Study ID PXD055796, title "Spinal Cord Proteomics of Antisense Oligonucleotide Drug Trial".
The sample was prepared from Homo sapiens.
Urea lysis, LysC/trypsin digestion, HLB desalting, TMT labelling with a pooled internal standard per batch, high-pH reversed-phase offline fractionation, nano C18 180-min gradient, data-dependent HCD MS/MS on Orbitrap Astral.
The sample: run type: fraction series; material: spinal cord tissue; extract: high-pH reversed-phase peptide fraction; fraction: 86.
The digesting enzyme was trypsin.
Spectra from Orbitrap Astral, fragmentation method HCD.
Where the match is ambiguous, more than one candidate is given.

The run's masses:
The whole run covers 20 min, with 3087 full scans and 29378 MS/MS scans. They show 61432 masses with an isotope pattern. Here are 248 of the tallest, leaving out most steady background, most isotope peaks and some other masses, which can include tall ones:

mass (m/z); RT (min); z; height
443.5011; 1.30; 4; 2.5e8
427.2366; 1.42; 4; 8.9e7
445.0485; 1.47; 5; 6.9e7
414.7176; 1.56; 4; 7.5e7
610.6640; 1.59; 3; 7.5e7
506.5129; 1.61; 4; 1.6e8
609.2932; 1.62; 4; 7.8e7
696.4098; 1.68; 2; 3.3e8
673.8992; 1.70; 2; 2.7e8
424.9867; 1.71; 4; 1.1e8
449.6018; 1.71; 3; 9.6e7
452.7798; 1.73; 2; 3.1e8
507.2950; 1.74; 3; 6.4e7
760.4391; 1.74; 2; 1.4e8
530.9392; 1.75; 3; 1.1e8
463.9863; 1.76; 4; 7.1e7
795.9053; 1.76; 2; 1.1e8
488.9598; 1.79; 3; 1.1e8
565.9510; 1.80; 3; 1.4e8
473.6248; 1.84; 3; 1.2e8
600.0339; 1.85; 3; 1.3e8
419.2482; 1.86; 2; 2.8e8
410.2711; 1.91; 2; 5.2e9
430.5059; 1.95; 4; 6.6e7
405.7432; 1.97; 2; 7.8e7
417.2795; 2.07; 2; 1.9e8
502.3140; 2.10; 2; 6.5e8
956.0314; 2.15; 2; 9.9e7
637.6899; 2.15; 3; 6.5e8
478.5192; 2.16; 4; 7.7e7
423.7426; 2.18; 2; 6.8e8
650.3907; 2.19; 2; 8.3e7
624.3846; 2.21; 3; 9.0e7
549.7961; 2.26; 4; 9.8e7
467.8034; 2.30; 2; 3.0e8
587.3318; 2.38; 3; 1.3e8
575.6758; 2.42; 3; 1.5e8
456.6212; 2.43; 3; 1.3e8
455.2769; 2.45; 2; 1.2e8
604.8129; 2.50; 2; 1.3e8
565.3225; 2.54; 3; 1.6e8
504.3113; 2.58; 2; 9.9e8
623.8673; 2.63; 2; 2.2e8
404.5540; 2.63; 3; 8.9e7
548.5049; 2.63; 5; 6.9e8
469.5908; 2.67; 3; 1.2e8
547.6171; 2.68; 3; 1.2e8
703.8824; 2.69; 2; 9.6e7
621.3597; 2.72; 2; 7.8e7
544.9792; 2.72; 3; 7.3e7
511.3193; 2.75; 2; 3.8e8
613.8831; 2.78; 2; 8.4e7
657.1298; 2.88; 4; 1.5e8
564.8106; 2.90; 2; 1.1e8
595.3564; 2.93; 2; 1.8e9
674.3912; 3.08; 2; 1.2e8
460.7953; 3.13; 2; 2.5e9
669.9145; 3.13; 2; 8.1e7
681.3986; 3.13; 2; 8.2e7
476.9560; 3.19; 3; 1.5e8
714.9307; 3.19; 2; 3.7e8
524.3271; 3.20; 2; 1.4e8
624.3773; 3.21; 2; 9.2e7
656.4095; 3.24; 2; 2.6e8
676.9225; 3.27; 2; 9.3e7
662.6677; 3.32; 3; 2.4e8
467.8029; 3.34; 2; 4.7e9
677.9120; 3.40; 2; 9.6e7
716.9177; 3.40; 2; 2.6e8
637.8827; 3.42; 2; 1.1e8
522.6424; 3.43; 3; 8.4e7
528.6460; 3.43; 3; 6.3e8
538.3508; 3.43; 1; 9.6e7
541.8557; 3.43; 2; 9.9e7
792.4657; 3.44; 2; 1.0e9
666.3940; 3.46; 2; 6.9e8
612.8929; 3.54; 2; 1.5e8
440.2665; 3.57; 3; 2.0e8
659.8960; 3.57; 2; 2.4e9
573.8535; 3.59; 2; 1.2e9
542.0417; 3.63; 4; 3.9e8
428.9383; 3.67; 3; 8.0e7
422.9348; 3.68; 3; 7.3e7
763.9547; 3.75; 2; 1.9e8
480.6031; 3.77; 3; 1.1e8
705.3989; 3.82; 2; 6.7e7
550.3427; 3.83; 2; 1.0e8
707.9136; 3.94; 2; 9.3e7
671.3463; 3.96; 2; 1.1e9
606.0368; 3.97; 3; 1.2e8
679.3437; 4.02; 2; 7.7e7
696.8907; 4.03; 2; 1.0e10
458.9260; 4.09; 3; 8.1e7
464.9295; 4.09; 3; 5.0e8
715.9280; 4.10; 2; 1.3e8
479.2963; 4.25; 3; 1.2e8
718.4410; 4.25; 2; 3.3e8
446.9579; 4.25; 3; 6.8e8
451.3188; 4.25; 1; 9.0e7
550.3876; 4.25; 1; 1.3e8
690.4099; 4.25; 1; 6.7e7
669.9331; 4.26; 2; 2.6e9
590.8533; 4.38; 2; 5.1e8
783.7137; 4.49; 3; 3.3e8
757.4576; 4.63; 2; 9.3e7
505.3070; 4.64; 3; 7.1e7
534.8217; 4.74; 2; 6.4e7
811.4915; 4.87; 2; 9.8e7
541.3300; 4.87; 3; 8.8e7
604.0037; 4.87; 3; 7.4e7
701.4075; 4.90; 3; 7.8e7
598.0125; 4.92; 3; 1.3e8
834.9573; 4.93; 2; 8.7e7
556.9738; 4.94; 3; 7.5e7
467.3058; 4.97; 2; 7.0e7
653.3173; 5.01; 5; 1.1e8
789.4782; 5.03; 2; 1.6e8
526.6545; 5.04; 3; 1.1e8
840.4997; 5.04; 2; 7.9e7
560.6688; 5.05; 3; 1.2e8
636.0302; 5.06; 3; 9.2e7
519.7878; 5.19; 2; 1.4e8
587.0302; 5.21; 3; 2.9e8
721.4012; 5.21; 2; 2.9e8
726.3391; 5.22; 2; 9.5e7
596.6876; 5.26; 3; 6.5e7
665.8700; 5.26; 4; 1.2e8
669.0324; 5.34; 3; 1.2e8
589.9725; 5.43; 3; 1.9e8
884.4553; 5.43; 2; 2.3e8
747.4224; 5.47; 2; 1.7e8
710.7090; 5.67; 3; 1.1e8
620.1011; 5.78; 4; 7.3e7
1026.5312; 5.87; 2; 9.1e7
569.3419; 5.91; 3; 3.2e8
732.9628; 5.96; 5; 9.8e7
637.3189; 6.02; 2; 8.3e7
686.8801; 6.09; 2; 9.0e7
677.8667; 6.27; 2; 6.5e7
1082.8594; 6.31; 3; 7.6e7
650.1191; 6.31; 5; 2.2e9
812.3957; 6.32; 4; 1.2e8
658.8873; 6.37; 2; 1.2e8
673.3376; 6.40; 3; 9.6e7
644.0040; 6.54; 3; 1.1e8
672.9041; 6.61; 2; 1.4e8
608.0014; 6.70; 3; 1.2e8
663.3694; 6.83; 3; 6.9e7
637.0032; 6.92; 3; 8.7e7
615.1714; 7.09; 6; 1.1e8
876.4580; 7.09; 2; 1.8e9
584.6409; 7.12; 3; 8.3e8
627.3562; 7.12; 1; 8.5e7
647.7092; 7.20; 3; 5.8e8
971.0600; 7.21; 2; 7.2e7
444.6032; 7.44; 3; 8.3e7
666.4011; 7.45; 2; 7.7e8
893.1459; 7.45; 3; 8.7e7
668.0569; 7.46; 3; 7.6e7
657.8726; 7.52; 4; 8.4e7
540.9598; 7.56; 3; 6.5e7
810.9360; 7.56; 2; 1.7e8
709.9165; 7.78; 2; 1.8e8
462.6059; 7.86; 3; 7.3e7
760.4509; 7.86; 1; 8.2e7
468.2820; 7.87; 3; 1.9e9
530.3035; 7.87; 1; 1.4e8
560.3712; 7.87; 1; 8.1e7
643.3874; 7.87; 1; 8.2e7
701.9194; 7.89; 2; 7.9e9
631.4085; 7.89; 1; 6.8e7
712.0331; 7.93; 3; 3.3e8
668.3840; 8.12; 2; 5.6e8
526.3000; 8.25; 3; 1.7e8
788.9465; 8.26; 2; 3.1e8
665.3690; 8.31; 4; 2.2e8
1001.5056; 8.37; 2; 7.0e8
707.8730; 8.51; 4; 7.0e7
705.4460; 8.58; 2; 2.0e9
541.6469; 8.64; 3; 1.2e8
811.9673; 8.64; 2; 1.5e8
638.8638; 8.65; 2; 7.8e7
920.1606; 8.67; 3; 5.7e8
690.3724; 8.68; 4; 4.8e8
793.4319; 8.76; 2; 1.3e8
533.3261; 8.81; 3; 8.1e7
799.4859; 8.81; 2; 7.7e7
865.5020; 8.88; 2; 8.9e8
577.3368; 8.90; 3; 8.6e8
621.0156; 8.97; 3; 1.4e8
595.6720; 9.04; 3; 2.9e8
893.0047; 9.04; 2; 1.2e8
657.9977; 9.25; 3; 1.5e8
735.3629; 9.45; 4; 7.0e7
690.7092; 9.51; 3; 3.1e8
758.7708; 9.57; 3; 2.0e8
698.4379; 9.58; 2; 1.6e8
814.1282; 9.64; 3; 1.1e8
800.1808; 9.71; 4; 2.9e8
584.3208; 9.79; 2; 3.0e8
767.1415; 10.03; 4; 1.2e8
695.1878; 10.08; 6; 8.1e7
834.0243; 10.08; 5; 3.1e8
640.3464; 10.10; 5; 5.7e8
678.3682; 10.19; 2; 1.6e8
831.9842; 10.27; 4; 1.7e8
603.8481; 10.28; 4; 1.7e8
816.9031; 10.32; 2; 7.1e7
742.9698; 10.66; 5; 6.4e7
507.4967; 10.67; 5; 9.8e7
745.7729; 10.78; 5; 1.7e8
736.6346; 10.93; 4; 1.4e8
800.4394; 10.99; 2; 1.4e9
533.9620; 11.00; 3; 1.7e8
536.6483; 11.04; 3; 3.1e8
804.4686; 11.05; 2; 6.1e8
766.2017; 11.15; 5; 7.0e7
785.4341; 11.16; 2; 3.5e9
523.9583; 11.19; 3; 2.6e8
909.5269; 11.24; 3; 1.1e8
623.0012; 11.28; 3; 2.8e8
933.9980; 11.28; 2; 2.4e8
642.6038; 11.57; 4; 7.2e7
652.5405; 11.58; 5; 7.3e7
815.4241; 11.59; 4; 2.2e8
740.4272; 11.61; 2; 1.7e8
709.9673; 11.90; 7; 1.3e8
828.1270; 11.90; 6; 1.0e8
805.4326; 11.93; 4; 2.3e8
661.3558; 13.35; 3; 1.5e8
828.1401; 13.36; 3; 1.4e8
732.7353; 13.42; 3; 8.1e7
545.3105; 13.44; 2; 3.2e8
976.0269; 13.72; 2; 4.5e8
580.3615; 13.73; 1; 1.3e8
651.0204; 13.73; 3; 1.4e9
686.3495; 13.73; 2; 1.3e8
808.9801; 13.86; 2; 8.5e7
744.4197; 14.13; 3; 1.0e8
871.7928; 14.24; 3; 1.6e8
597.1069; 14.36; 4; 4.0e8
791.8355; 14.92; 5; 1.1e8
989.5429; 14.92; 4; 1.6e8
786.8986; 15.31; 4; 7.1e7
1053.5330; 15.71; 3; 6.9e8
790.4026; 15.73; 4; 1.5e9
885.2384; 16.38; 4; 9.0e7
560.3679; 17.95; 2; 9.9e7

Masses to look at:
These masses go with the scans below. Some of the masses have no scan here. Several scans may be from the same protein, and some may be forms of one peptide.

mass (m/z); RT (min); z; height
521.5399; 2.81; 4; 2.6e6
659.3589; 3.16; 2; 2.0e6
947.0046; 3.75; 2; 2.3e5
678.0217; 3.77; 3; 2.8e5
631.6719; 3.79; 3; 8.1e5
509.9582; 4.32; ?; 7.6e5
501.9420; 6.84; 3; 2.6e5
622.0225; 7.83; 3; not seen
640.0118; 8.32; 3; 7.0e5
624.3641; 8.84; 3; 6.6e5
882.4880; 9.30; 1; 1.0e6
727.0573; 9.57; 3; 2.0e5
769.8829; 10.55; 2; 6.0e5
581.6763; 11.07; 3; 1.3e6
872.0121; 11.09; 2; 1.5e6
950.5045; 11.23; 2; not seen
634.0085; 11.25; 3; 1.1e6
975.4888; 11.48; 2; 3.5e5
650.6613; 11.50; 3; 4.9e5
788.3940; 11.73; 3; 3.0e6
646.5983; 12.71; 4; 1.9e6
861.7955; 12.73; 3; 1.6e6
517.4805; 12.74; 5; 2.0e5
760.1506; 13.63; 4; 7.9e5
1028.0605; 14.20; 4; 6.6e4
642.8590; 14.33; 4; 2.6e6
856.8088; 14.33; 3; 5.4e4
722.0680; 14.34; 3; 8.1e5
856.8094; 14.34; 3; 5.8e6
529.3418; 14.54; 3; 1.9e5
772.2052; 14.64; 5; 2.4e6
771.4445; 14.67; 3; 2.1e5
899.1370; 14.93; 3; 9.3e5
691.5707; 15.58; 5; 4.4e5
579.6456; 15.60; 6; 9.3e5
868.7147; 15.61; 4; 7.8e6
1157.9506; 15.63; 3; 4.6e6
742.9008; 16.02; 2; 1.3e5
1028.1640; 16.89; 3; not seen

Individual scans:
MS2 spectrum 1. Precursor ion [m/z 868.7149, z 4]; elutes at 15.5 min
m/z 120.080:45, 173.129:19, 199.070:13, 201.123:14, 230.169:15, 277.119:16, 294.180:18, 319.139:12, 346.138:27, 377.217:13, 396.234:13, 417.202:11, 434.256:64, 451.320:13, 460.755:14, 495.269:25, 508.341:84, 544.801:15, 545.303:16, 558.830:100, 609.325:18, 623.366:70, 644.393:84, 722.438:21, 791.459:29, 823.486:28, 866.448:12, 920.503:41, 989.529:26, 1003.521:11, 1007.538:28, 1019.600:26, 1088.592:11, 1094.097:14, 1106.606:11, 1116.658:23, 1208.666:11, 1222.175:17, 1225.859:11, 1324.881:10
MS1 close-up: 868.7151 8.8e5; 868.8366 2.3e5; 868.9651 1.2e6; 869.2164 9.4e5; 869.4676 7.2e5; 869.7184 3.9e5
Explained peaks: F immonium = 120.080, int. VT-CO = 173.129, int. VT = 201.123, int. FE = 277.119, int. PPV = 294.180, int. FGN = 319.139, b1 = 434.256, y1 = 451.320, y2 = 508.341, y8++ = 558.830, int. PPVTVN[Deamidated] = 609.325, y3 = 623.366, b3 = 644.393, y4 = 722.438, b4 = 791.459, y5 = 823.486, b5 = 920.503, b6-H2O = 989.529, b6 = 1007.538, y7 = 1019.600, b7-H2O = 1088.592, b7 = 1106.606, y8 = 1116.658
Call: [TMTpro]-EPLFESVTSLDSFGNLEVSPPVTVN[Deamidated]GK[TMTpro]
Estimated probability: 0.99
Lower-ranked matches: nothing close

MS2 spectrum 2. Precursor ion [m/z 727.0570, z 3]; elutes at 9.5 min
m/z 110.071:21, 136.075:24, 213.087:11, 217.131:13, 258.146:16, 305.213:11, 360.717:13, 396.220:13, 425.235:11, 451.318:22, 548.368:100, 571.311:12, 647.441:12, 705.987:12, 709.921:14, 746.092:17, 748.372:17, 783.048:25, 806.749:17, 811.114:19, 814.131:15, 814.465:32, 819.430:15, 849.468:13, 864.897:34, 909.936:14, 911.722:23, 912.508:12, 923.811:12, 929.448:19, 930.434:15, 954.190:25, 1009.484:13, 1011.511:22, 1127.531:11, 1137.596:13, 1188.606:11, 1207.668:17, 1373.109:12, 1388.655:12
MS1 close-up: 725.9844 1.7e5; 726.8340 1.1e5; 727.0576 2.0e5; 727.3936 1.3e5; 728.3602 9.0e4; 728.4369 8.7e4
Explained peaks: Y immonium = 136.075, cleaved tag = 305.213, y1 = 451.318, y2 = 548.368, y3 = 647.441, b4-H2O = 748.372, b5 = 929.448, b7 = 1127.531
Call: [TMTpro]-VC[Carbamidomethyl]DSYPTELYVPK[TMTpro]
Estimated probability: 0.85
Lower-ranked matches: nothing close

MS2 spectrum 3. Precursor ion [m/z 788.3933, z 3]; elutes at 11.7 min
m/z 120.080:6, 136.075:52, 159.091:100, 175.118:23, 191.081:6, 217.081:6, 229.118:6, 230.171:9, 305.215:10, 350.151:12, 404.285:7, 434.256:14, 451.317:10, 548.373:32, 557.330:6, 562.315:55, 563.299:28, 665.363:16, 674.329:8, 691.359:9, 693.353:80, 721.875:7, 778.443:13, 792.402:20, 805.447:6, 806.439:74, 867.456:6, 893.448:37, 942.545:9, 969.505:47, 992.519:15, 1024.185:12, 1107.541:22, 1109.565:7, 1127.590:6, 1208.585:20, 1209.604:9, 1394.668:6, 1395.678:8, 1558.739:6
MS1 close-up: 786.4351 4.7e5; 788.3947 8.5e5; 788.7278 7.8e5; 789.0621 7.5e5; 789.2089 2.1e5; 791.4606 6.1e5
Explained peaks: Y immonium = 136.075, W immonium = 159.091, y1 = 175.118, int. TD = 217.081, cleaved tag = 305.215, int. YW = 350.151, b1 = 434.256, b2 = 562.315, y5 = 563.299, a3 = 665.363, y6-NH3 = 674.329, y6 = 691.359, b3 = 693.353, a4 = 778.443, y7 = 792.402, b4 = 806.439, y8 = 893.448, b5 = 969.505, y9 = 992.519, y10 = 1107.541, y11 = 1208.585, y12 = 1394.668, y12 13C = 1395.678
Call: [TMTpro]-EQMIYWTDVTTQGSMIR
Estimated probability: 0.99
Lower-ranked matches: nothing close

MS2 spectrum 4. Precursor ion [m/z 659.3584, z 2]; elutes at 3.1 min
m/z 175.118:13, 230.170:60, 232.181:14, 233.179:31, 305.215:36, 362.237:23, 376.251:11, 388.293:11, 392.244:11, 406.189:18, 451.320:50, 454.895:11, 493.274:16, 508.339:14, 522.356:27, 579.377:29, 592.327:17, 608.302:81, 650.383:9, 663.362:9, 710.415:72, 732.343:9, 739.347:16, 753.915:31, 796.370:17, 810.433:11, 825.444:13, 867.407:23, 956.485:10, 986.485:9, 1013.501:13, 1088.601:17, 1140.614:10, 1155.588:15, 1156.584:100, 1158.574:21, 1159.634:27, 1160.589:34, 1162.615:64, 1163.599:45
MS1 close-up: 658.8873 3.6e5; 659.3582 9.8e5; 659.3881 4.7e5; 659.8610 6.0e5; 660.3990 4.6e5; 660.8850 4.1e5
Explained peaks: cleaved tag = 305.215, b1 = 362.237, y1 = 451.320, b2 = 493.274, y2 = 522.356, y3 = 579.377, b3 = 608.302, y4 = 710.415, b4 = 739.347, b5 = 796.370, y5 = 825.444, b6 = 867.407, y6 = 956.485
Call: [TMTpro]-GMDMGAK[TMTpro]
Estimated probability: 0.99
Lower-ranked matches: nothing close

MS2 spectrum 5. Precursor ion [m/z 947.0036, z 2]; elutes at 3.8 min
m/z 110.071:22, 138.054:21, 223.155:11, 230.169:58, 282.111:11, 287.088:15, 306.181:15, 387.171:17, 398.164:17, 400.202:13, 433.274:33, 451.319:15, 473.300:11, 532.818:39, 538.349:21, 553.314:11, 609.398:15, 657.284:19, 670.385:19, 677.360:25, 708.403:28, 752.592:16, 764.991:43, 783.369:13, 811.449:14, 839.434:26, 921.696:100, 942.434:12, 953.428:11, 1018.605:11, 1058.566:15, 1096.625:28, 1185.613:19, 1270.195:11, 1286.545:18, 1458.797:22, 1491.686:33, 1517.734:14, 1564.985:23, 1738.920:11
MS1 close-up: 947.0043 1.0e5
Explained peaks: b1 = 433.274, y1 = 451.319, y2 = 538.349, y3 = 609.398, b3 = 708.403, a4 = 811.449, b4 = 839.434, y8 = 1185.613
Call: [TMTpro]-QQFMTTQDASK[TMTpro]
Estimated probability: 0.99
Lower-ranked matches: nothing close

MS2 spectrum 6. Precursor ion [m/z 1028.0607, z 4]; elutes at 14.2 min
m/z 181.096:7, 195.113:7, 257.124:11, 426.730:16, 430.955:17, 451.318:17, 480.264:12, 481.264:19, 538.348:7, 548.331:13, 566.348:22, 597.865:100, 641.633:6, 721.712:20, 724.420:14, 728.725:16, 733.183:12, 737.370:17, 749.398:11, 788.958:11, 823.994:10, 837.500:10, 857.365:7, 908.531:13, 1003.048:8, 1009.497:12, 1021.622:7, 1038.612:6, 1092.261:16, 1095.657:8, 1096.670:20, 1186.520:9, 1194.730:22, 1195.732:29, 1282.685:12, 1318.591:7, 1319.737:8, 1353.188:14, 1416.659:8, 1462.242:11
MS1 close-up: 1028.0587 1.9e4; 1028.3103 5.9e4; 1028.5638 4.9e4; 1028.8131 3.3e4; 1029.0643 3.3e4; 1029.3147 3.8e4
Explained peaks: y1 = 451.318, b5++ = 548.331, y2 = 566.348, b6++ = 597.865, y4 = 724.420, y5 = 837.500, y6 = 908.531, y7 = 1021.622, b5 = 1095.657, b6 = 1194.730, b6 13C = 1195.732
Call: [TMTpro]-K[TMTpro]SEAAVPPWVDTNDEETIQQQILALSADK[TMTpro]
Estimated probability: 0.90
Lower-ranked matches: nothing close

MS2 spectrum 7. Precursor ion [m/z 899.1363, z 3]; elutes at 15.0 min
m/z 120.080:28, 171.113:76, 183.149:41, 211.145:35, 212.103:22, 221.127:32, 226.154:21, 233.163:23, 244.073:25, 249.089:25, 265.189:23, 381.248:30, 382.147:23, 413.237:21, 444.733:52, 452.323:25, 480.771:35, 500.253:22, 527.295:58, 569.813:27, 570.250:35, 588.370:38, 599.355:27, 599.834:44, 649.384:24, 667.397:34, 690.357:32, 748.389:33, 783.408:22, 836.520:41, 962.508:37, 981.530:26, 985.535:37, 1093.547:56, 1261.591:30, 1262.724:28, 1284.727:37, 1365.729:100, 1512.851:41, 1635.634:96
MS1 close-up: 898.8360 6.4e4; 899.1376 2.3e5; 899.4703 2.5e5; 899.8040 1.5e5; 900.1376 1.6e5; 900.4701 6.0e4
Explained peaks: F immonium = 120.080, b2 = 171.113, int. PLGL = 381.248, b4 = 413.237, y2 = 588.370, y10-NH3++ = 748.389, y16++ = 1093.547, y9 = 1365.729
Call: GLLEPLGLEC[Carbamidomethyl]TFIDDISAYHK[TMTpro]
Estimated probability: 0.65
Lower-ranked matches: nothing close

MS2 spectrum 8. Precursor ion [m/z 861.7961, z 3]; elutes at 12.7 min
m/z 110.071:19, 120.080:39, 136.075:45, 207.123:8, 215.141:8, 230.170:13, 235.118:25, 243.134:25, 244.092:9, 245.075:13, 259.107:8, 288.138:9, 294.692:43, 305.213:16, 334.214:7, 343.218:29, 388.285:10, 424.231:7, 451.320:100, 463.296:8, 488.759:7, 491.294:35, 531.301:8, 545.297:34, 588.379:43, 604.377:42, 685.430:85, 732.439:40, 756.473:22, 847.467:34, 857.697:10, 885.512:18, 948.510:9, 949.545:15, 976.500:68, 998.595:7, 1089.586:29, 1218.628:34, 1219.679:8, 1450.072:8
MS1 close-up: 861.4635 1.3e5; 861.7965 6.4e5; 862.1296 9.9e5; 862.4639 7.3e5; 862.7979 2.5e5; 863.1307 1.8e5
Explained peaks: H immonium = 110.071, F immonium = 120.080, Y immonium = 136.075, int. PH-CO = 207.123, int. EI-CO = 215.141, int. PH = 235.118, int. EI = 243.134, int. QD = 244.092, int. DE = 245.075, y2++ = 294.692, cleaved tag = 305.213, y3++ = 343.218, y1 = 451.320, a1 = 463.296, b1 = 491.294, y2 = 588.379, b2 = 604.377, y3 = 685.430, b3 = 732.439, y4 = 756.473, b4 = 847.467, y5 = 885.512, a5 = 948.510, b5 = 976.500, y6 = 998.595, b6 = 1089.586, b7 = 1218.628
Call: [TMTpro]-WIQDEIEFGYIEAPHK[TMTpro]
Estimated probability: 0.99
Lower-ranked matches: nothing close

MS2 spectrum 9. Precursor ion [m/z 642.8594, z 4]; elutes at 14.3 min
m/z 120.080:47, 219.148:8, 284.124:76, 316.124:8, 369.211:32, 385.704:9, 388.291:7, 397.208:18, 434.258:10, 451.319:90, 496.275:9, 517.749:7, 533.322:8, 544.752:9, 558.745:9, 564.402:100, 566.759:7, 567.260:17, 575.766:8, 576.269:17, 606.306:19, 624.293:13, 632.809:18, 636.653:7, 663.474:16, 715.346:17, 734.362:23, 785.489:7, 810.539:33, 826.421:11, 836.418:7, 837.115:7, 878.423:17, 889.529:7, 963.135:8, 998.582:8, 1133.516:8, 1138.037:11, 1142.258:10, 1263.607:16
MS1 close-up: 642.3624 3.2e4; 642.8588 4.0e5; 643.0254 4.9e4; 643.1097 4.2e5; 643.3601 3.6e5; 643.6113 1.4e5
Explained peaks: F immonium = 120.080, int. PAD = 284.124, int. SNN = 316.124, int. IPAD = 397.208, b1 = 434.258, y1 = 451.319, int. PADIV = 496.275, y2 = 564.402, b3 = 606.306, y3 = 663.474, b4 = 734.362, y4 = 810.539, b8-NH3 = 1133.516, b9 = 1263.607
Call: [TMTpro]-EGDQTSNNIPADIVFVLK[TMTpro]
Estimated probability: 0.90
Lower-ranked matches: nothing close

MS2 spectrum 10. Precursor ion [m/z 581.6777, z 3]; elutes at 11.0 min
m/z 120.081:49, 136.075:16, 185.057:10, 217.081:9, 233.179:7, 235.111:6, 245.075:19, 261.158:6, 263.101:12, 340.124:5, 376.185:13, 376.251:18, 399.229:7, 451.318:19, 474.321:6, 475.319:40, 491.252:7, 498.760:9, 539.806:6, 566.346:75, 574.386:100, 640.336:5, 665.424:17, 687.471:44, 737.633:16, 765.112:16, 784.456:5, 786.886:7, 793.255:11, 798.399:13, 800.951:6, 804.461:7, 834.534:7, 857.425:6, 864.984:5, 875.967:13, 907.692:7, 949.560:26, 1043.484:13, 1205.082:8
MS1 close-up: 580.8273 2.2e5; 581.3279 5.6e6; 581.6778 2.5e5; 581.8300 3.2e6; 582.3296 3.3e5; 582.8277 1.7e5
Explained peaks: F immonium = 120.081, int. DE-CO = 217.081, int. DE = 245.075, int. LF = 261.158, int. FD = 263.101, int. LFD = 376.185, b1 = 376.251, y1 = 451.318, b2 = 475.319, y2 = 566.346, b3 = 574.386, b4 = 687.471, b5 = 834.534, b6 = 949.560
Call: [TMTpro]-AVVLFDEVDK[TMTpro]
Estimated probability: 0.99
Lower-ranked matches: nothing close

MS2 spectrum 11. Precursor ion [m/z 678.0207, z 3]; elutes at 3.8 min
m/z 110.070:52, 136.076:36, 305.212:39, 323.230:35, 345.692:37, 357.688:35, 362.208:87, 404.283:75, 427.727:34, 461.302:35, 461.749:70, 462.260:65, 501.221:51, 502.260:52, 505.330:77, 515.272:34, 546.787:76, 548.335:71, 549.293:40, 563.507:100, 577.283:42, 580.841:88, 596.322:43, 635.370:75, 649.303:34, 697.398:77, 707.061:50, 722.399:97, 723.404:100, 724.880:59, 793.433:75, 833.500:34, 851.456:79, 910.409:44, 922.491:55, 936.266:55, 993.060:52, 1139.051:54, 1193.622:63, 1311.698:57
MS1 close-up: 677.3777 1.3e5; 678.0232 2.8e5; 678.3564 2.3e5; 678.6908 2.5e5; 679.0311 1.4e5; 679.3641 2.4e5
Explained peaks: cleaved tag = 305.212, b1 = 404.283, y6++ = 461.749, b2 = 505.330, y8-H2O++ = 546.787, y2 = 548.335, y3 = 635.370, y4 = 722.399, b4 = 723.404, y5 = 793.433, b5 = 851.456, b6 = 922.491
Call: [TMTpro]-VTMSQASTEASSD[Dehydrated]K[TMTpro]
Estimated probability: 0.85
Lower-ranked matches: nothing close

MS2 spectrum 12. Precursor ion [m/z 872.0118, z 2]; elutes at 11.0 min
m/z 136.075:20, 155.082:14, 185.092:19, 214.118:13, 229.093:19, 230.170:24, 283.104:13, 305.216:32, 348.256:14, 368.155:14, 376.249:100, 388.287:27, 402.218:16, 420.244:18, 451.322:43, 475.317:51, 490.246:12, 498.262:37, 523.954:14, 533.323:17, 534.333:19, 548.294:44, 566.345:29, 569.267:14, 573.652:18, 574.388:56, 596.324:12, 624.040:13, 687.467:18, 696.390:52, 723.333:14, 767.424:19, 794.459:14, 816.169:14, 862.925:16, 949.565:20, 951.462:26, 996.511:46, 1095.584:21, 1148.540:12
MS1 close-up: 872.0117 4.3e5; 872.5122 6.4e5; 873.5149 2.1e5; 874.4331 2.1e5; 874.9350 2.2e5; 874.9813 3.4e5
The same neutral mass as scan 10, at another charge and at about the same time. Shared peaks include scan 10's b1, b2, b3, b4, b6, y1 and y2.
Explained peaks: a1 = 348.256, b1 = 376.249, y1 = 451.322, b2 = 475.317, y2 = 566.345, b3 = 574.388, b4 = 687.467, y4 = 794.459, b6 = 949.565
Call: [TMTpro]-AVVLFDEVDK[TMTpro]
Estimated probability: 0.99
Lower-ranked matches: nothing close

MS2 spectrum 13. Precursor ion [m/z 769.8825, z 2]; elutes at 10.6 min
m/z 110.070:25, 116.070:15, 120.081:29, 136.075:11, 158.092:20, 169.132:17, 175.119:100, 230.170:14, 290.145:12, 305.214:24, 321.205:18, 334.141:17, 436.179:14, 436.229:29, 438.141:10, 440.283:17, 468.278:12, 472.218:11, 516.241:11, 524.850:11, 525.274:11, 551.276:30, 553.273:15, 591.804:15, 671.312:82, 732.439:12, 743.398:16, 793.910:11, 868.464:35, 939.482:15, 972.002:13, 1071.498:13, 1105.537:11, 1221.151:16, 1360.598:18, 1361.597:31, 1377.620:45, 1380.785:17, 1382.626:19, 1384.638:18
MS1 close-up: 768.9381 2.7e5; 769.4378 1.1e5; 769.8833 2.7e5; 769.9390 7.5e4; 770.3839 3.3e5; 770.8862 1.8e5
Explained peaks: F immonium = 120.081, Y immonium = 136.075, y1-NH3 = 158.092, y1 = 175.119, y2 = 290.145, cleaved tag = 305.214, int. DAF = 334.141, y3-NH3 = 436.179, a1 = 440.283, b1 = 468.278, int. WVDA = 472.218, y5 = 671.312, b4 = 868.464, b5 = 939.482, y8 = 1071.498
Call: [TMTpro]-YWVDAFYDR
Estimated probability: 0.98
Lower-ranked matches: nothing close

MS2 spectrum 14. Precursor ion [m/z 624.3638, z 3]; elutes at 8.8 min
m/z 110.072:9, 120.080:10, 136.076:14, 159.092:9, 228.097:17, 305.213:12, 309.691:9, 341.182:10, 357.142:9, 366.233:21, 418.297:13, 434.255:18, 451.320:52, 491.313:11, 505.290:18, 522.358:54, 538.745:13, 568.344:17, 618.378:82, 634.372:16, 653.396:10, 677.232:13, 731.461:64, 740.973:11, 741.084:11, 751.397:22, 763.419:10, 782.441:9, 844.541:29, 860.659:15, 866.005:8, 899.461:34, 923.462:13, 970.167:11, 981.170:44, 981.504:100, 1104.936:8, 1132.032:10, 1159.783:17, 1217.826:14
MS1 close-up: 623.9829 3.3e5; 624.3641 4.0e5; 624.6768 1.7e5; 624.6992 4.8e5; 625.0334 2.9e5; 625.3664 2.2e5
Explained peaks: cleaved tag = 305.213, b1 = 434.255, y1 = 451.320, b2 = 505.290, y2 = 522.358, b3 = 618.378, y3 = 653.396, b4 = 731.461, y4 = 782.441, b5 = 844.541
Call: [TMTpro]-EAIIISGTEMAK[TMTpro]
Estimated probability: 0.99
Lower-ranked matches: nothing close

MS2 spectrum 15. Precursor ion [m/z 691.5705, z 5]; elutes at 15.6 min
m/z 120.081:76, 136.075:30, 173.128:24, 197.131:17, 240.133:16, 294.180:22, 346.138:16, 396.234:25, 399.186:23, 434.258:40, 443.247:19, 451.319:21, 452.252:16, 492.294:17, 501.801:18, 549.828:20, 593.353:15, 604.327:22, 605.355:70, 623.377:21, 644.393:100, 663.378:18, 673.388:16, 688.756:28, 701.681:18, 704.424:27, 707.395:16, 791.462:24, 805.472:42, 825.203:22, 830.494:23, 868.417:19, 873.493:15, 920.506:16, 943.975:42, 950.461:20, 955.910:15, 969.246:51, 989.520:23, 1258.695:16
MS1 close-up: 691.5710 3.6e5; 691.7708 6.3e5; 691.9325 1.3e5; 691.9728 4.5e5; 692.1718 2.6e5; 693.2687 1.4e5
Explained peaks: F immonium = 120.081, int. PPV = 294.180, b1 = 434.258, y1 = 451.319, y7-H2O++ = 492.294, y8++ = 549.828, y3 = 605.355, b3 = 644.393, y4 = 704.424, y11++ = 707.395, b4 = 791.462, y5 = 805.472, b5 = 920.506, b6-H2O = 989.520
Call: [TMTpro]-EPLFESVTSLDSFGNLEVSPPVTVN[Ammonia-loss]GK[TMTpro]
Estimated probability: 0.40
Lower-ranked matches: nothing close

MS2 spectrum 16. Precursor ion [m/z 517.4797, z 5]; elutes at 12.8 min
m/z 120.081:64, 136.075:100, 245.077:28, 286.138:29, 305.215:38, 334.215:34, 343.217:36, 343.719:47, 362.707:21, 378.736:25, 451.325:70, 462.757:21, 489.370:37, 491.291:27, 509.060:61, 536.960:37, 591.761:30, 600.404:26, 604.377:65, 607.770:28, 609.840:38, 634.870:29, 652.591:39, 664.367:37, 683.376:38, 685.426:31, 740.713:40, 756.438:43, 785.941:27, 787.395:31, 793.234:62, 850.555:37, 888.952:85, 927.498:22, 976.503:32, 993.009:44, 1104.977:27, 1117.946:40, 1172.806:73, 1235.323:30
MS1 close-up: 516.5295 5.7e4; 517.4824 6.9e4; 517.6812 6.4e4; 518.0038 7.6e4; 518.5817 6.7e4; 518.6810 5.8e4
Same neutral mass as scan 8, in a different charge state and at about the same time. Recurring here: scan 8's b1, b2, b5, y3 and y3++.
Explained peaks: F immonium = 120.081, Y immonium = 136.075, cleaved tag = 305.215, y3++ = 343.217, y4++ = 378.736, b1 = 491.291, b2 = 604.377, y8++ = 609.840, y9++ = 683.376, y3 = 685.426, b5 = 976.503
Call: [TMTpro]-WIQDEIEFGYIEAPHK[TMTpro]
Estimated probability: 0.99
Lower-ranked matches: nothing close

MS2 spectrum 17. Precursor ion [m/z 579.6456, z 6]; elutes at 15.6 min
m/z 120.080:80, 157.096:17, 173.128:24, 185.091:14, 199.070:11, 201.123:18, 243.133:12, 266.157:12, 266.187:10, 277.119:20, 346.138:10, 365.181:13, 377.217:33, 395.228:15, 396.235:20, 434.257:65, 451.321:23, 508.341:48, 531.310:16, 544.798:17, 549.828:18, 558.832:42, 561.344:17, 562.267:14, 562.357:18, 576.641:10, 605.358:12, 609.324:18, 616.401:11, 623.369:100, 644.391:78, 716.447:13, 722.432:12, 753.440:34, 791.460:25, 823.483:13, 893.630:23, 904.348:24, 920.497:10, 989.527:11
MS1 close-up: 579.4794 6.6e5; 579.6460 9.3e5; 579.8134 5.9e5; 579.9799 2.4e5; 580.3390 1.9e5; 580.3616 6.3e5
Explained peaks: F immonium = 120.080, int. SP-CO = 157.096, int. VT-CO = 173.128, int. SP = 185.091, int. VT = 201.123, int. LE = 243.133, int. FE = 277.119, int. PPVT = 395.228, b1 = 434.257, y1 = 451.321, y2 = 508.341, b2 = 531.310, y8-H2O++ = 549.828, y8++ = 558.832, precursor-NH3^6 = 576.641, y3-H2O = 605.358, int. PPVTVN[Deamidated] = 609.324, a3 = 616.401, y3 = 623.369, b3 = 644.391, y4 = 722.432, b4 = 791.460, y5 = 823.483, b5 = 920.497, b6-H2O = 989.527
Call: [TMTpro]-EPLFESVTSLDSFGNLEVSPPVTVN[Deamidated]GK[TMTpro] at M+1
Estimated probability: 0.90
Lower-ranked matches: nothing close

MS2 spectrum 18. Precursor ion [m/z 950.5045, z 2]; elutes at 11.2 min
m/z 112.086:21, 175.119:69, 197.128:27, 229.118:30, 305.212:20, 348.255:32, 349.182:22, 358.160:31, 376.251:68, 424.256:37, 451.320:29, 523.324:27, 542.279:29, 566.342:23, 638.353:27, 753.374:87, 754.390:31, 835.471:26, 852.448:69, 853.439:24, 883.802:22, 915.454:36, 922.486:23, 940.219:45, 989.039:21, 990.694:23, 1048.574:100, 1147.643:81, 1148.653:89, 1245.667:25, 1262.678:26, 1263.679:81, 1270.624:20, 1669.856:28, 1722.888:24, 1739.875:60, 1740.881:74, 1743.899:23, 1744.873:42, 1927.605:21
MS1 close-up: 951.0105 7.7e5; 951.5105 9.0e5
Explained peaks: R-NH3 immonium = 112.086, y1 = 175.119, a1 = 348.255, y3 = 349.182, b1 = 376.251, int. PVVQ = 424.256, b2 = 523.324, b3 = 638.353, b4 = 753.374, y13-NH3++ = 754.390, b5 = 852.448, b7 = 1048.574, b8 = 1147.643, b8 13C = 1148.653, y11-NH3 = 1245.667, y11 = 1262.678
Call: [TMTpro]-AFDDVPVVQIYSSR
Estimated probability: 0.90
Lower-ranked matches: nothing close

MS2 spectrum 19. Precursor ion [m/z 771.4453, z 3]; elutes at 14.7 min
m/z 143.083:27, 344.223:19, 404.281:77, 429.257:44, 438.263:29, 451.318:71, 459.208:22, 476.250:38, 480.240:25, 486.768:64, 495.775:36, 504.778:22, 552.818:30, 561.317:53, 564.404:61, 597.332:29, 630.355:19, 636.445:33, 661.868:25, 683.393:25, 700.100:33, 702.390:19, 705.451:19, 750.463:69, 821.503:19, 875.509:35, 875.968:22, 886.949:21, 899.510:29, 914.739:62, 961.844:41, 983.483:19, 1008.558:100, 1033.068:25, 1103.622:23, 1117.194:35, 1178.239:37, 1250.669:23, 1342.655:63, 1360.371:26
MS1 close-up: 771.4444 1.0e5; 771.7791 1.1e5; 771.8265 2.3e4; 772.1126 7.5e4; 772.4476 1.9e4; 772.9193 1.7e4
Explained peaks: b1 = 404.281, y1 = 451.318, int. TDLE = 459.208, y2 = 564.404, b4 = 705.451, y4 = 750.463, y5 = 821.503, b6-H2O = 875.509, b7 = 1008.558, b8-H2O = 1103.622, b9 = 1250.669
Call: [TMTpro]-VLSTSTDLEAAVADALK[TMTpro]
Estimated probability: 0.99
Lower-ranked matches: nothing close

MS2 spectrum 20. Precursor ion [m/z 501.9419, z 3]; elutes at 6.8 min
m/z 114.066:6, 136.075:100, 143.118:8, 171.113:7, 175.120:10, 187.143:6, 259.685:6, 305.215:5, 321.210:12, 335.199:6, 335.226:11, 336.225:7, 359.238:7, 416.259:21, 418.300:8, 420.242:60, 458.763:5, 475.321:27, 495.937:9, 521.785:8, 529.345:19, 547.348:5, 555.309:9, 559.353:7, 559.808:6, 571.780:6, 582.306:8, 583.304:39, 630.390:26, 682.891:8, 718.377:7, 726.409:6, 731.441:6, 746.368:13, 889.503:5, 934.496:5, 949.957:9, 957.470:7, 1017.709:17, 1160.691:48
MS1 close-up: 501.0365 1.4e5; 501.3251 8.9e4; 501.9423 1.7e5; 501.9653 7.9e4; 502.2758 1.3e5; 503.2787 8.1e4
Explained peaks: Y immonium = 136.075, int. LG-CO = 143.118, int. LG = 171.113, y1 = 175.120, cleaved tag = 305.215, y3 = 359.238, y4 = 416.259, b1 = 420.242, precursor-H2O+++ = 495.937, y5 = 529.345, a2 = 555.309, b2 = 583.304, y6 = 630.390, a3 = 718.377, b3 = 746.368, b5-H2O = 957.470
Call: [TMTpro]-DYYQTLGLAR
Estimated probability: 0.99
Lower-ranked matches: nothing close

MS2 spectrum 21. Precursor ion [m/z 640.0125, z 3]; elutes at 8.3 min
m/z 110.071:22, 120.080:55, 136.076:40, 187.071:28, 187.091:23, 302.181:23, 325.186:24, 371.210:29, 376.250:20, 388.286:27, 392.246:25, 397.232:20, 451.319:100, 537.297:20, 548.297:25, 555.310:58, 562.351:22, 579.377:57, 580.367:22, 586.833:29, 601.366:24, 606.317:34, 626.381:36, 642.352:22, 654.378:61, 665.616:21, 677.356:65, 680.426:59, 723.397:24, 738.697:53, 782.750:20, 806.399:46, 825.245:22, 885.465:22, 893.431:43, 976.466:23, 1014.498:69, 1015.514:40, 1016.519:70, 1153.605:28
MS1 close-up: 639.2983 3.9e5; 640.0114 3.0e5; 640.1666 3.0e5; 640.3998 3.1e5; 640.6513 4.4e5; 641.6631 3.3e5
Explained peaks: a1 = 392.246, y4-H2O++ = 397.232, y1 = 451.319, y2-NH3 = 562.351, y2 = 579.377, b2 = 606.317, b3 = 677.356, y3 = 680.426, b4 = 806.399, b5 = 893.431, b6-H2O = 976.466
Call: [TMTpro]-DWAESTLMTQK[TMTpro]
Estimated probability: 0.99
Lower-ranked matches: nothing close

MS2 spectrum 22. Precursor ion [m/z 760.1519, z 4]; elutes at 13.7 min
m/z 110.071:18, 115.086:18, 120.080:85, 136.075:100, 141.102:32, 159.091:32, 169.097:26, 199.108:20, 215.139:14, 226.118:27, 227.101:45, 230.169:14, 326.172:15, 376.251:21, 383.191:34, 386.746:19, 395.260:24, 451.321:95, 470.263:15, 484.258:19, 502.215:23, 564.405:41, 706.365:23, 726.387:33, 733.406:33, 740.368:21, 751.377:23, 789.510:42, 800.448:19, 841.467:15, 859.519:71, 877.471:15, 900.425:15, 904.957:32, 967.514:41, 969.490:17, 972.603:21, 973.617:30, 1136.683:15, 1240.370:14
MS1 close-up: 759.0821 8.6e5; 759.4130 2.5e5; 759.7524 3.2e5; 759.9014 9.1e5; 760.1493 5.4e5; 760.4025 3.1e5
Explained peaks: H immonium = 110.071, F immonium = 120.080, Y immonium = 136.075, int. EP-CO = 199.108, int. PQ = 226.118, int. EP = 227.101, y4-NH3++ = 386.746, y4++ = 395.260, y1 = 451.321, b6++ = 484.258, int. PC[Carbamidomethyl]LM = 502.215, y2 = 564.405, b4 = 733.406, y4 = 789.510, b6 = 967.514, y13-H2O++ = 969.490
Call: [TMTpro]-DIAEPHIPC[Carbamidomethyl]LMPEYFEPQIK[TMTpro] at M+2
Estimated probability: 0.85
Lower-ranked matches: nothing close

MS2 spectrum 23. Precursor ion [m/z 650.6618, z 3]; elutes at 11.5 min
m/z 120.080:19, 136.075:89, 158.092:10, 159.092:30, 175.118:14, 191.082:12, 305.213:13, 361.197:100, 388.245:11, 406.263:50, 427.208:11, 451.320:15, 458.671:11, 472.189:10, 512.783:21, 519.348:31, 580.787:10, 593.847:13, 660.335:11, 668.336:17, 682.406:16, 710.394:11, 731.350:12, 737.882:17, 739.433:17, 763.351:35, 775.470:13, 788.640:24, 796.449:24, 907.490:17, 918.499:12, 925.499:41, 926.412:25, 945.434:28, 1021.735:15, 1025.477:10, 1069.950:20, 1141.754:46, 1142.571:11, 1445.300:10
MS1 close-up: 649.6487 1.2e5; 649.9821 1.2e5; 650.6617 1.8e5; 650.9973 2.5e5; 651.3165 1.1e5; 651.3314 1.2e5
Explained peaks: Y immonium = 136.075, y1-NH3 = 158.092, W immonium = 159.092, y1 = 175.118, cleaved tag = 305.213, y2 = 361.197, b1 = 406.263, b2 = 519.348, b3 = 682.406, b4 = 739.433, y5 = 763.351, b5 = 796.449, b6-H2O = 907.490, b6 = 925.499, y6 = 926.412, y7 = 1025.477
Call: [TMTpro]-TLYGGEVYWTDWR
Estimated probability: 0.99
Lower-ranked matches: nothing close

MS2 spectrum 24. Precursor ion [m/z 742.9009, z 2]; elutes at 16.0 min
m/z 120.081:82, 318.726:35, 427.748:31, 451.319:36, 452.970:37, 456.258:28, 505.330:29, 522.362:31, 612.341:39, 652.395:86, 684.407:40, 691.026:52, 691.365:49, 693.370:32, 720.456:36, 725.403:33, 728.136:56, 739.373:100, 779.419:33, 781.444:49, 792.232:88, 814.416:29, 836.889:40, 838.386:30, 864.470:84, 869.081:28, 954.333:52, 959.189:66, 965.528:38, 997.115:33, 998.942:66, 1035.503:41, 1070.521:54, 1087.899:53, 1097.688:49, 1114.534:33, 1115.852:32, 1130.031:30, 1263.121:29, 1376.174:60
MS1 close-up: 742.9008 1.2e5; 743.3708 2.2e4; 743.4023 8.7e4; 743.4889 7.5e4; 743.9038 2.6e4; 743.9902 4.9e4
Explained peaks: none
Call: no reliable match

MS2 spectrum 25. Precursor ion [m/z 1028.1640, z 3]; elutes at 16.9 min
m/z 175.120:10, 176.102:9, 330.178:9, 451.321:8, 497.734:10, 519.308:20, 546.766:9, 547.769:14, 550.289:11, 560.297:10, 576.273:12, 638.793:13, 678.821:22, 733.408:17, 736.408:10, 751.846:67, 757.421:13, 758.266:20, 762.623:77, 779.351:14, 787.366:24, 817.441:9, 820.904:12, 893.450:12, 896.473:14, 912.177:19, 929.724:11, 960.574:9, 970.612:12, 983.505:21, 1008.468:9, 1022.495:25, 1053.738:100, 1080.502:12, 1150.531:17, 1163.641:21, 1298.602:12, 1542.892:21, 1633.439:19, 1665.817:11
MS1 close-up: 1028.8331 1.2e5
Explained peaks: y1 = 175.120, y3-NH3 = 330.178, b2 = 519.308, b4 = 733.408, b5 = 896.473, b6 = 983.505, y9 = 1008.468, precursor-NH3+++ = 1022.495, y11 = 1150.531
Call: [TMTpro]-DVVDYSEENFAIVFAAMGVNMETAR
Estimated probability: 0.90
Lower-ranked matches: nothing close

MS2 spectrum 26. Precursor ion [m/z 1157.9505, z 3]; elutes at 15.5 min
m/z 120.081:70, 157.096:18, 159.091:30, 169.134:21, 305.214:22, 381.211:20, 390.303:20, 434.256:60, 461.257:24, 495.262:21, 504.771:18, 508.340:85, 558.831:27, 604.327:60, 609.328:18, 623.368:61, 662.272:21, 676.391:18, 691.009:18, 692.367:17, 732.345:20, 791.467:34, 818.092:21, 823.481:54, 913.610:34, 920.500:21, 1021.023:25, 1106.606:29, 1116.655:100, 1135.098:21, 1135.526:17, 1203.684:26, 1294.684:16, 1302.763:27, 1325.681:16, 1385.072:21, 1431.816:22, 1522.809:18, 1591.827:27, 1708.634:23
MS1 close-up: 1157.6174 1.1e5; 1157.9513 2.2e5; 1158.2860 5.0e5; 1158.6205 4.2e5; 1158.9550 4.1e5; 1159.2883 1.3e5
Same neutral mass as scan 1, in a different charge state and at about the same time. Recurring here: that scan's b4, b5, b7, y2, y3, y5, y8 and y8++.
Explained peaks: F immonium = 120.081, cleaved tag = 305.214, int. VSPP = 381.211, b1 = 434.256, y2 = 508.340, y8++ = 558.831, y3 = 623.368, b4 = 791.467, y5 = 823.481, b5 = 920.500, b7 = 1106.606, y8 = 1116.655, y9 = 1203.684, b9 = 1294.684, y10 = 1302.763, y11 = 1431.816, b11 = 1522.809, b12-H2O = 1591.827
Call: [TMTpro]-EPLFESVTSLDSFGNLEVSPPVTVN[Deamidated]GK[TMTpro]
Estimated probability: 0.99
Lower-ranked matches: nothing close

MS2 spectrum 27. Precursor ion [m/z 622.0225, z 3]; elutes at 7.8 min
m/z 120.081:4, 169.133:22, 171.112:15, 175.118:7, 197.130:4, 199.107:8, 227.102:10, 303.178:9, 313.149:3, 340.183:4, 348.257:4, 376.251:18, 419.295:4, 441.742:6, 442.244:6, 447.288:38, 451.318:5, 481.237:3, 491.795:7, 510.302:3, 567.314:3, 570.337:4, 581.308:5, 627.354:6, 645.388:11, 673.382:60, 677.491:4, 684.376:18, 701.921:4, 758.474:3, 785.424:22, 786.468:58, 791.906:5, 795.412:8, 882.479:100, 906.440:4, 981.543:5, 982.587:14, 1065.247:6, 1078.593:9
Explained peaks: int. PV-CO = 169.133, int. AV = 171.112, y1 = 175.118, int. PV = 197.130, int. PT = 199.107, int. PE = 227.102, y3 = 303.178, int. PTGG = 313.149, int. PEL = 340.183, a1 = 348.257, b1 = 376.251, a2 = 419.295, y10++ = 441.742, y10++ 13C = 442.244, b2 = 447.288, int. PTGGPA = 481.237, y6 = 570.337, y7 = 627.354, a4 = 645.388, b4 = 673.382, y8 = 684.376, a5 = 758.474, y9 = 785.424, b5 = 786.468, y10 = 882.479, y11 = 981.543, b7 = 982.587, y12 = 1078.593
Call: [TMTpro]-AAPELPVPTGGPAVGAR
Estimated probability: 0.99
Lower-ranked matches: nothing close

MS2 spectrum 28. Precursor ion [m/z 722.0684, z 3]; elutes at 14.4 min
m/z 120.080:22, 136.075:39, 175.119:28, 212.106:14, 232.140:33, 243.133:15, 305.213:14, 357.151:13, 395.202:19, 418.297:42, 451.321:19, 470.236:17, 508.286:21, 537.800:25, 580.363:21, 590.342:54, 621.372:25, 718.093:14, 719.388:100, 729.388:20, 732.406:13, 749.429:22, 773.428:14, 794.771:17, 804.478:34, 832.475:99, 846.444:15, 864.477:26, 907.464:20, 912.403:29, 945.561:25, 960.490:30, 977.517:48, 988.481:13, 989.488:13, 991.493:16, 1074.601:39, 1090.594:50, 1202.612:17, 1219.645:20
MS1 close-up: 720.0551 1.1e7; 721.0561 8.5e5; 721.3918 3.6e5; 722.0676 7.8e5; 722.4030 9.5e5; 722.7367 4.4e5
Explained peaks: Y immonium = 136.075, y1 = 175.119, y2 = 232.140, int. EL = 243.133, cleaved tag = 305.213, int. NNQ = 357.151, y3 = 395.202, b1 = 418.297, int. INNQ = 470.236, y4 = 508.286, b3 = 590.342, y5 = 621.372, b4 = 719.388, y6-NH3 = 732.406, y6 = 749.429, a5 = 804.478, b5 = 832.475, y7-NH3 = 846.444, b6 = 945.561, y8-NH3 = 960.490, y8 = 977.517, b7 = 1074.601, y9 = 1090.594, y10-NH3 = 1202.612, y10 = 1219.645
Call: [TMTpro]-IGDELLEINNQILYGR
Estimated probability: 0.99
Lower-ranked matches: nothing close

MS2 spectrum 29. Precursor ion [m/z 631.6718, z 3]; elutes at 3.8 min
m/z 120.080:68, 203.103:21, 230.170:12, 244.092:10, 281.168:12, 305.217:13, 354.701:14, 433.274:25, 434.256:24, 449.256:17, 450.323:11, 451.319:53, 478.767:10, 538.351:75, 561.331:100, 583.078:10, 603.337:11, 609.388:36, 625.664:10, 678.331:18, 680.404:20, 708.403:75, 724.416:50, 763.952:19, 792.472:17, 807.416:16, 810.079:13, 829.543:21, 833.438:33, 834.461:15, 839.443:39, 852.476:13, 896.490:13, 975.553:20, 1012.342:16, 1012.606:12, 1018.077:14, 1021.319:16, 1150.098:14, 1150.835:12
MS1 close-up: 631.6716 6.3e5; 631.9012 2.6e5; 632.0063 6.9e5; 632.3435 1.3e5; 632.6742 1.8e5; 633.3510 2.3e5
The same neutral mass as scan 5, at another charge and at about the same time. The peaks in common include that scan's b1, b3, b4, y1, y2 and y3.
Explained peaks: F immonium = 120.080, int. TT = 203.103, int. QD = 244.092, cleaved tag = 305.217, b1 = 433.274, y1 = 451.319, y2 = 538.351, b2 = 561.331, y3 = 609.388, precursor-H2O+++ = 625.664, a3 = 680.404, b3 = 708.403, y4 = 724.416, y5-H2O = 834.461, b4 = 839.443, y5 = 852.476
Call: [TMTpro]-QQFMTTQDASK[TMTpro]
Estimated probability: 0.99
Lower-ranked matches: nothing close

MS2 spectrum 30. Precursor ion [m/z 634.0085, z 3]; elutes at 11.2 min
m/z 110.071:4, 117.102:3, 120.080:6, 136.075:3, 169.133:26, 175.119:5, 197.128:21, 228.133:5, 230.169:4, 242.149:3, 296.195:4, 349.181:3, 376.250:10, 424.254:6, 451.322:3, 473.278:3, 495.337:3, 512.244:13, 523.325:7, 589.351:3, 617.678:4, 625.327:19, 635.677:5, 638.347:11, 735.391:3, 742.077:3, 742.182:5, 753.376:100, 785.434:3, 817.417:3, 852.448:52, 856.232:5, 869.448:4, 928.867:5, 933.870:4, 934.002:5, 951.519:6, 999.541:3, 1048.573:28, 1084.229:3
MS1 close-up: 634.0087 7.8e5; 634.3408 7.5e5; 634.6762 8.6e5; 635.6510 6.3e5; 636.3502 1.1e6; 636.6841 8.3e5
Same neutral mass as scan 18, in a different charge state and at about the same time. The peaks in common include that scan's b1, b2, b3, b4, b5, b7, y1 and y3.
Explained peaks: F immonium = 120.080, Y immonium = 136.075, int. VP-CO = 169.133, y1 = 175.119, int. VP = 197.128, int. VQ = 228.133, int. QI = 242.149, int. VPV = 296.195, y3 = 349.181, b1 = 376.250, int. PVVQ = 424.254, y4 = 512.244, b2 = 523.325, y5 = 625.327, b3 = 638.347, y6-H2O = 735.391, b4 = 753.376, b5 = 852.448, y8 = 951.519, b7 = 1048.573
Call: [TMTpro]-AFDDVPVVQIYSSR
Estimated probability: 0.99
Lower-ranked matches: nothing close

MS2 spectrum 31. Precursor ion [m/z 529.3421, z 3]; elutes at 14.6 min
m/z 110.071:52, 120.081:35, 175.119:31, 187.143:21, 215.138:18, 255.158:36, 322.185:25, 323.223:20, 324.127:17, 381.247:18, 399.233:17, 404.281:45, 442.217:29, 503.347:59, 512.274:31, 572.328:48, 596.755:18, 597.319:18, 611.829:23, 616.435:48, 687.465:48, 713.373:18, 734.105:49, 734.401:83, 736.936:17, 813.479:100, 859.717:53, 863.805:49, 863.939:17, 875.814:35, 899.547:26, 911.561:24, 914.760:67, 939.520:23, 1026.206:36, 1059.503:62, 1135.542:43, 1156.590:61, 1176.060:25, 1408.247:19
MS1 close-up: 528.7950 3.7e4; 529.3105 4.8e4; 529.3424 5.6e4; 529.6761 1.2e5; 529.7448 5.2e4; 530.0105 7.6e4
Explained peaks: H immonium = 110.071, F immonium = 120.081, y1 = 175.119, y2 = 322.185, b1 = 404.281, y3-NH3 = 442.217, b2 = 503.347, y4 = 572.328, b3 = 616.435, b4 = 687.465, y7 = 899.547
Call: [TMTpro]-VVLALTLLHFR
Estimated probability: 0.99
Lower-ranked matches: nothing close

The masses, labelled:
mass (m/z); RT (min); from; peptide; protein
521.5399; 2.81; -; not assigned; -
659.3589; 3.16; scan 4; [TMTpro]-GMDMGAK[TMTpro]; LRP1
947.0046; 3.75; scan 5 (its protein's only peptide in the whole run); [TMTpro]-QQFMTTQDASK[TMTpro]; SCGN (rests on one peptide)
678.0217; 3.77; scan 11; [TMTpro]-VTMSQASTEASSD[Dehydrated]K[TMTpro]; PADI2
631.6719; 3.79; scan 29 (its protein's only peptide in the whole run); [TMTpro]-QQFMTTQDASK[TMTpro]; SCGN (rests on one peptide)
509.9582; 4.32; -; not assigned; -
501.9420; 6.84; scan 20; [TMTpro]-DYYQTLGLAR; DNAJB1
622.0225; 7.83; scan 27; [TMTpro]-AAPELPVPTGGPAVGAR; ATP6V1B2
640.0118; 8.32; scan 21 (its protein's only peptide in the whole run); [TMTpro]-DWAESTLMTQK[TMTpro]; F10 (rests on one peptide)
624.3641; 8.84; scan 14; [TMTpro]-EAIIISGTEMAK[TMTpro]; MTHFD2L
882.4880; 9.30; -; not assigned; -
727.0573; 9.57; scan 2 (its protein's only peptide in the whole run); [TMTpro]-VC[Carbamidomethyl]DSYPTELYVPK[TMTpro]; MTMR7 (rests on one peptide)
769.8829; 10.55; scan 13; [TMTpro]-YWVDAFYDR; LRP1
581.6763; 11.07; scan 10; [TMTpro]-AVVLFDEVDK[TMTpro]; CLPB
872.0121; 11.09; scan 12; [TMTpro]-AVVLFDEVDK[TMTpro]; CLPB
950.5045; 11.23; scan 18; [TMTpro]-AFDDVPVVQIYSSR; CLASP1
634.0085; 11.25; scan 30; [TMTpro]-AFDDVPVVQIYSSR; CLASP1
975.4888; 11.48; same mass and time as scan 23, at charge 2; [TMTpro]-TLYGGEVYWTDWR; LRP1
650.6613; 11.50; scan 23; [TMTpro]-TLYGGEVYWTDWR; LRP1
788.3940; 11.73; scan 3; [TMTpro]-EQMIYWTDVTTQGSMIR; LRP1
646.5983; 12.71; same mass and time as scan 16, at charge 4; [TMTpro]-WIQDEIEFGYIEAPHK[TMTpro]; PADI2
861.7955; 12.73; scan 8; [TMTpro]-WIQDEIEFGYIEAPHK[TMTpro]; PADI2
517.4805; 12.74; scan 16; [TMTpro]-WIQDEIEFGYIEAPHK[TMTpro]; PADI2
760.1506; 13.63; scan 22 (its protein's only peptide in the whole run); [TMTpro]-DIAEPHIPC[Carbamidomethyl]LMPEYFEPQIK[TMTpro] at M+2; PTCD3 (rests on one peptide)
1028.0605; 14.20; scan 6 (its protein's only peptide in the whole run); [TMTpro]-K[TMTpro]SEAAVPPWVDTNDEETIQQQILALSADK[TMTpro]; SYAP1 (rests on one peptide)
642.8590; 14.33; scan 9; [TMTpro]-EGDQTSNNIPADIVFVLK[TMTpro]; DNAJB1
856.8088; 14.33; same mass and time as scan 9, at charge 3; [TMTpro]-EGDQTSNNIPADIVFVLK[TMTpro]; DNAJB1
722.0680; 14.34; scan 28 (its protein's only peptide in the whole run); [TMTpro]-IGDELLEINNQILYGR; PATJ (rests on one peptide)
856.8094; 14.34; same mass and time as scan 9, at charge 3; [TMTpro]-EGDQTSNNIPADIVFVLK[TMTpro]; DNAJB1
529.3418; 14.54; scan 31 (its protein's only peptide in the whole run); [TMTpro]-VVLALTLLHFR; CYP4F11 (rests on one peptide)
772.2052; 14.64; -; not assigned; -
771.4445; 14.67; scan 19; [TMTpro]-VLSTSTDLEAAVADALK[TMTpro]; CLASP1
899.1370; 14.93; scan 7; GLLEPLGLEC[Carbamidomethyl]TFIDDISAYHK[TMTpro] (uncertain); PADI2, if the peptide is right
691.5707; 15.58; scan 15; [TMTpro]-EPLFESVTSLDSFGNLEVSPPVTVN[Ammonia-loss]GK[TMTpro] (only a guess); PADI2, if the peptide is right
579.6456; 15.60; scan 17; [TMTpro]-EPLFESVTSLDSFGNLEVSPPVTVN[Deamidated]GK[TMTpro] at M+1; PADI2
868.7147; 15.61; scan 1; [TMTpro]-EPLFESVTSLDSFGNLEVSPPVTVN[Deamidated]GK[TMTpro]; PADI2
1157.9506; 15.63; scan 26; [TMTpro]-EPLFESVTSLDSFGNLEVSPPVTVN[Deamidated]GK[TMTpro]; PADI2
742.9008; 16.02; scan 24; not assigned; -
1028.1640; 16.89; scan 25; [TMTpro]-DVVDYSEENFAIVFAAMGVNMETAR; ATP6V1B2

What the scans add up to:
- Scans 1, 8, 11, 16, 17 and 26: 3 peptides of Protein-arginine deiminase type-2 (PADI2, Q9Y2J8). These scans cover residues 79-92, 348-363 and 396-422 of its 665 residues. Scans 7 and 15 may belong here too.
- Scans 3, 4, 13 and 23: 4 peptides of Prolow-density lipoprotein receptor-related protein 1 (LRP1, Q07954). These scans cover residues 540-546, 714-722, 1485-1497 and 3068-3084 of its 4544 residues.
- Scans 9 and 20: 2 peptides of DnaJ homolog subfamily B member 1 (DNAJB1, P25685). These scans cover residues 4-13 and 223-240 of its 340 residues.
- Scans 18, 19 and 30: 2 peptides of CLIP-associating protein 1 (CLASP1, Q7Z460). These scans cover residues 305-318 and 793-809 of its 1538 residues.
- Scans 25 and 27: 2 peptides of V-type proton ATPase subunit B, brain isoform (ATP6V1B2, P21281). These scans cover residues 13-29 and 218-242 of its 511 residues.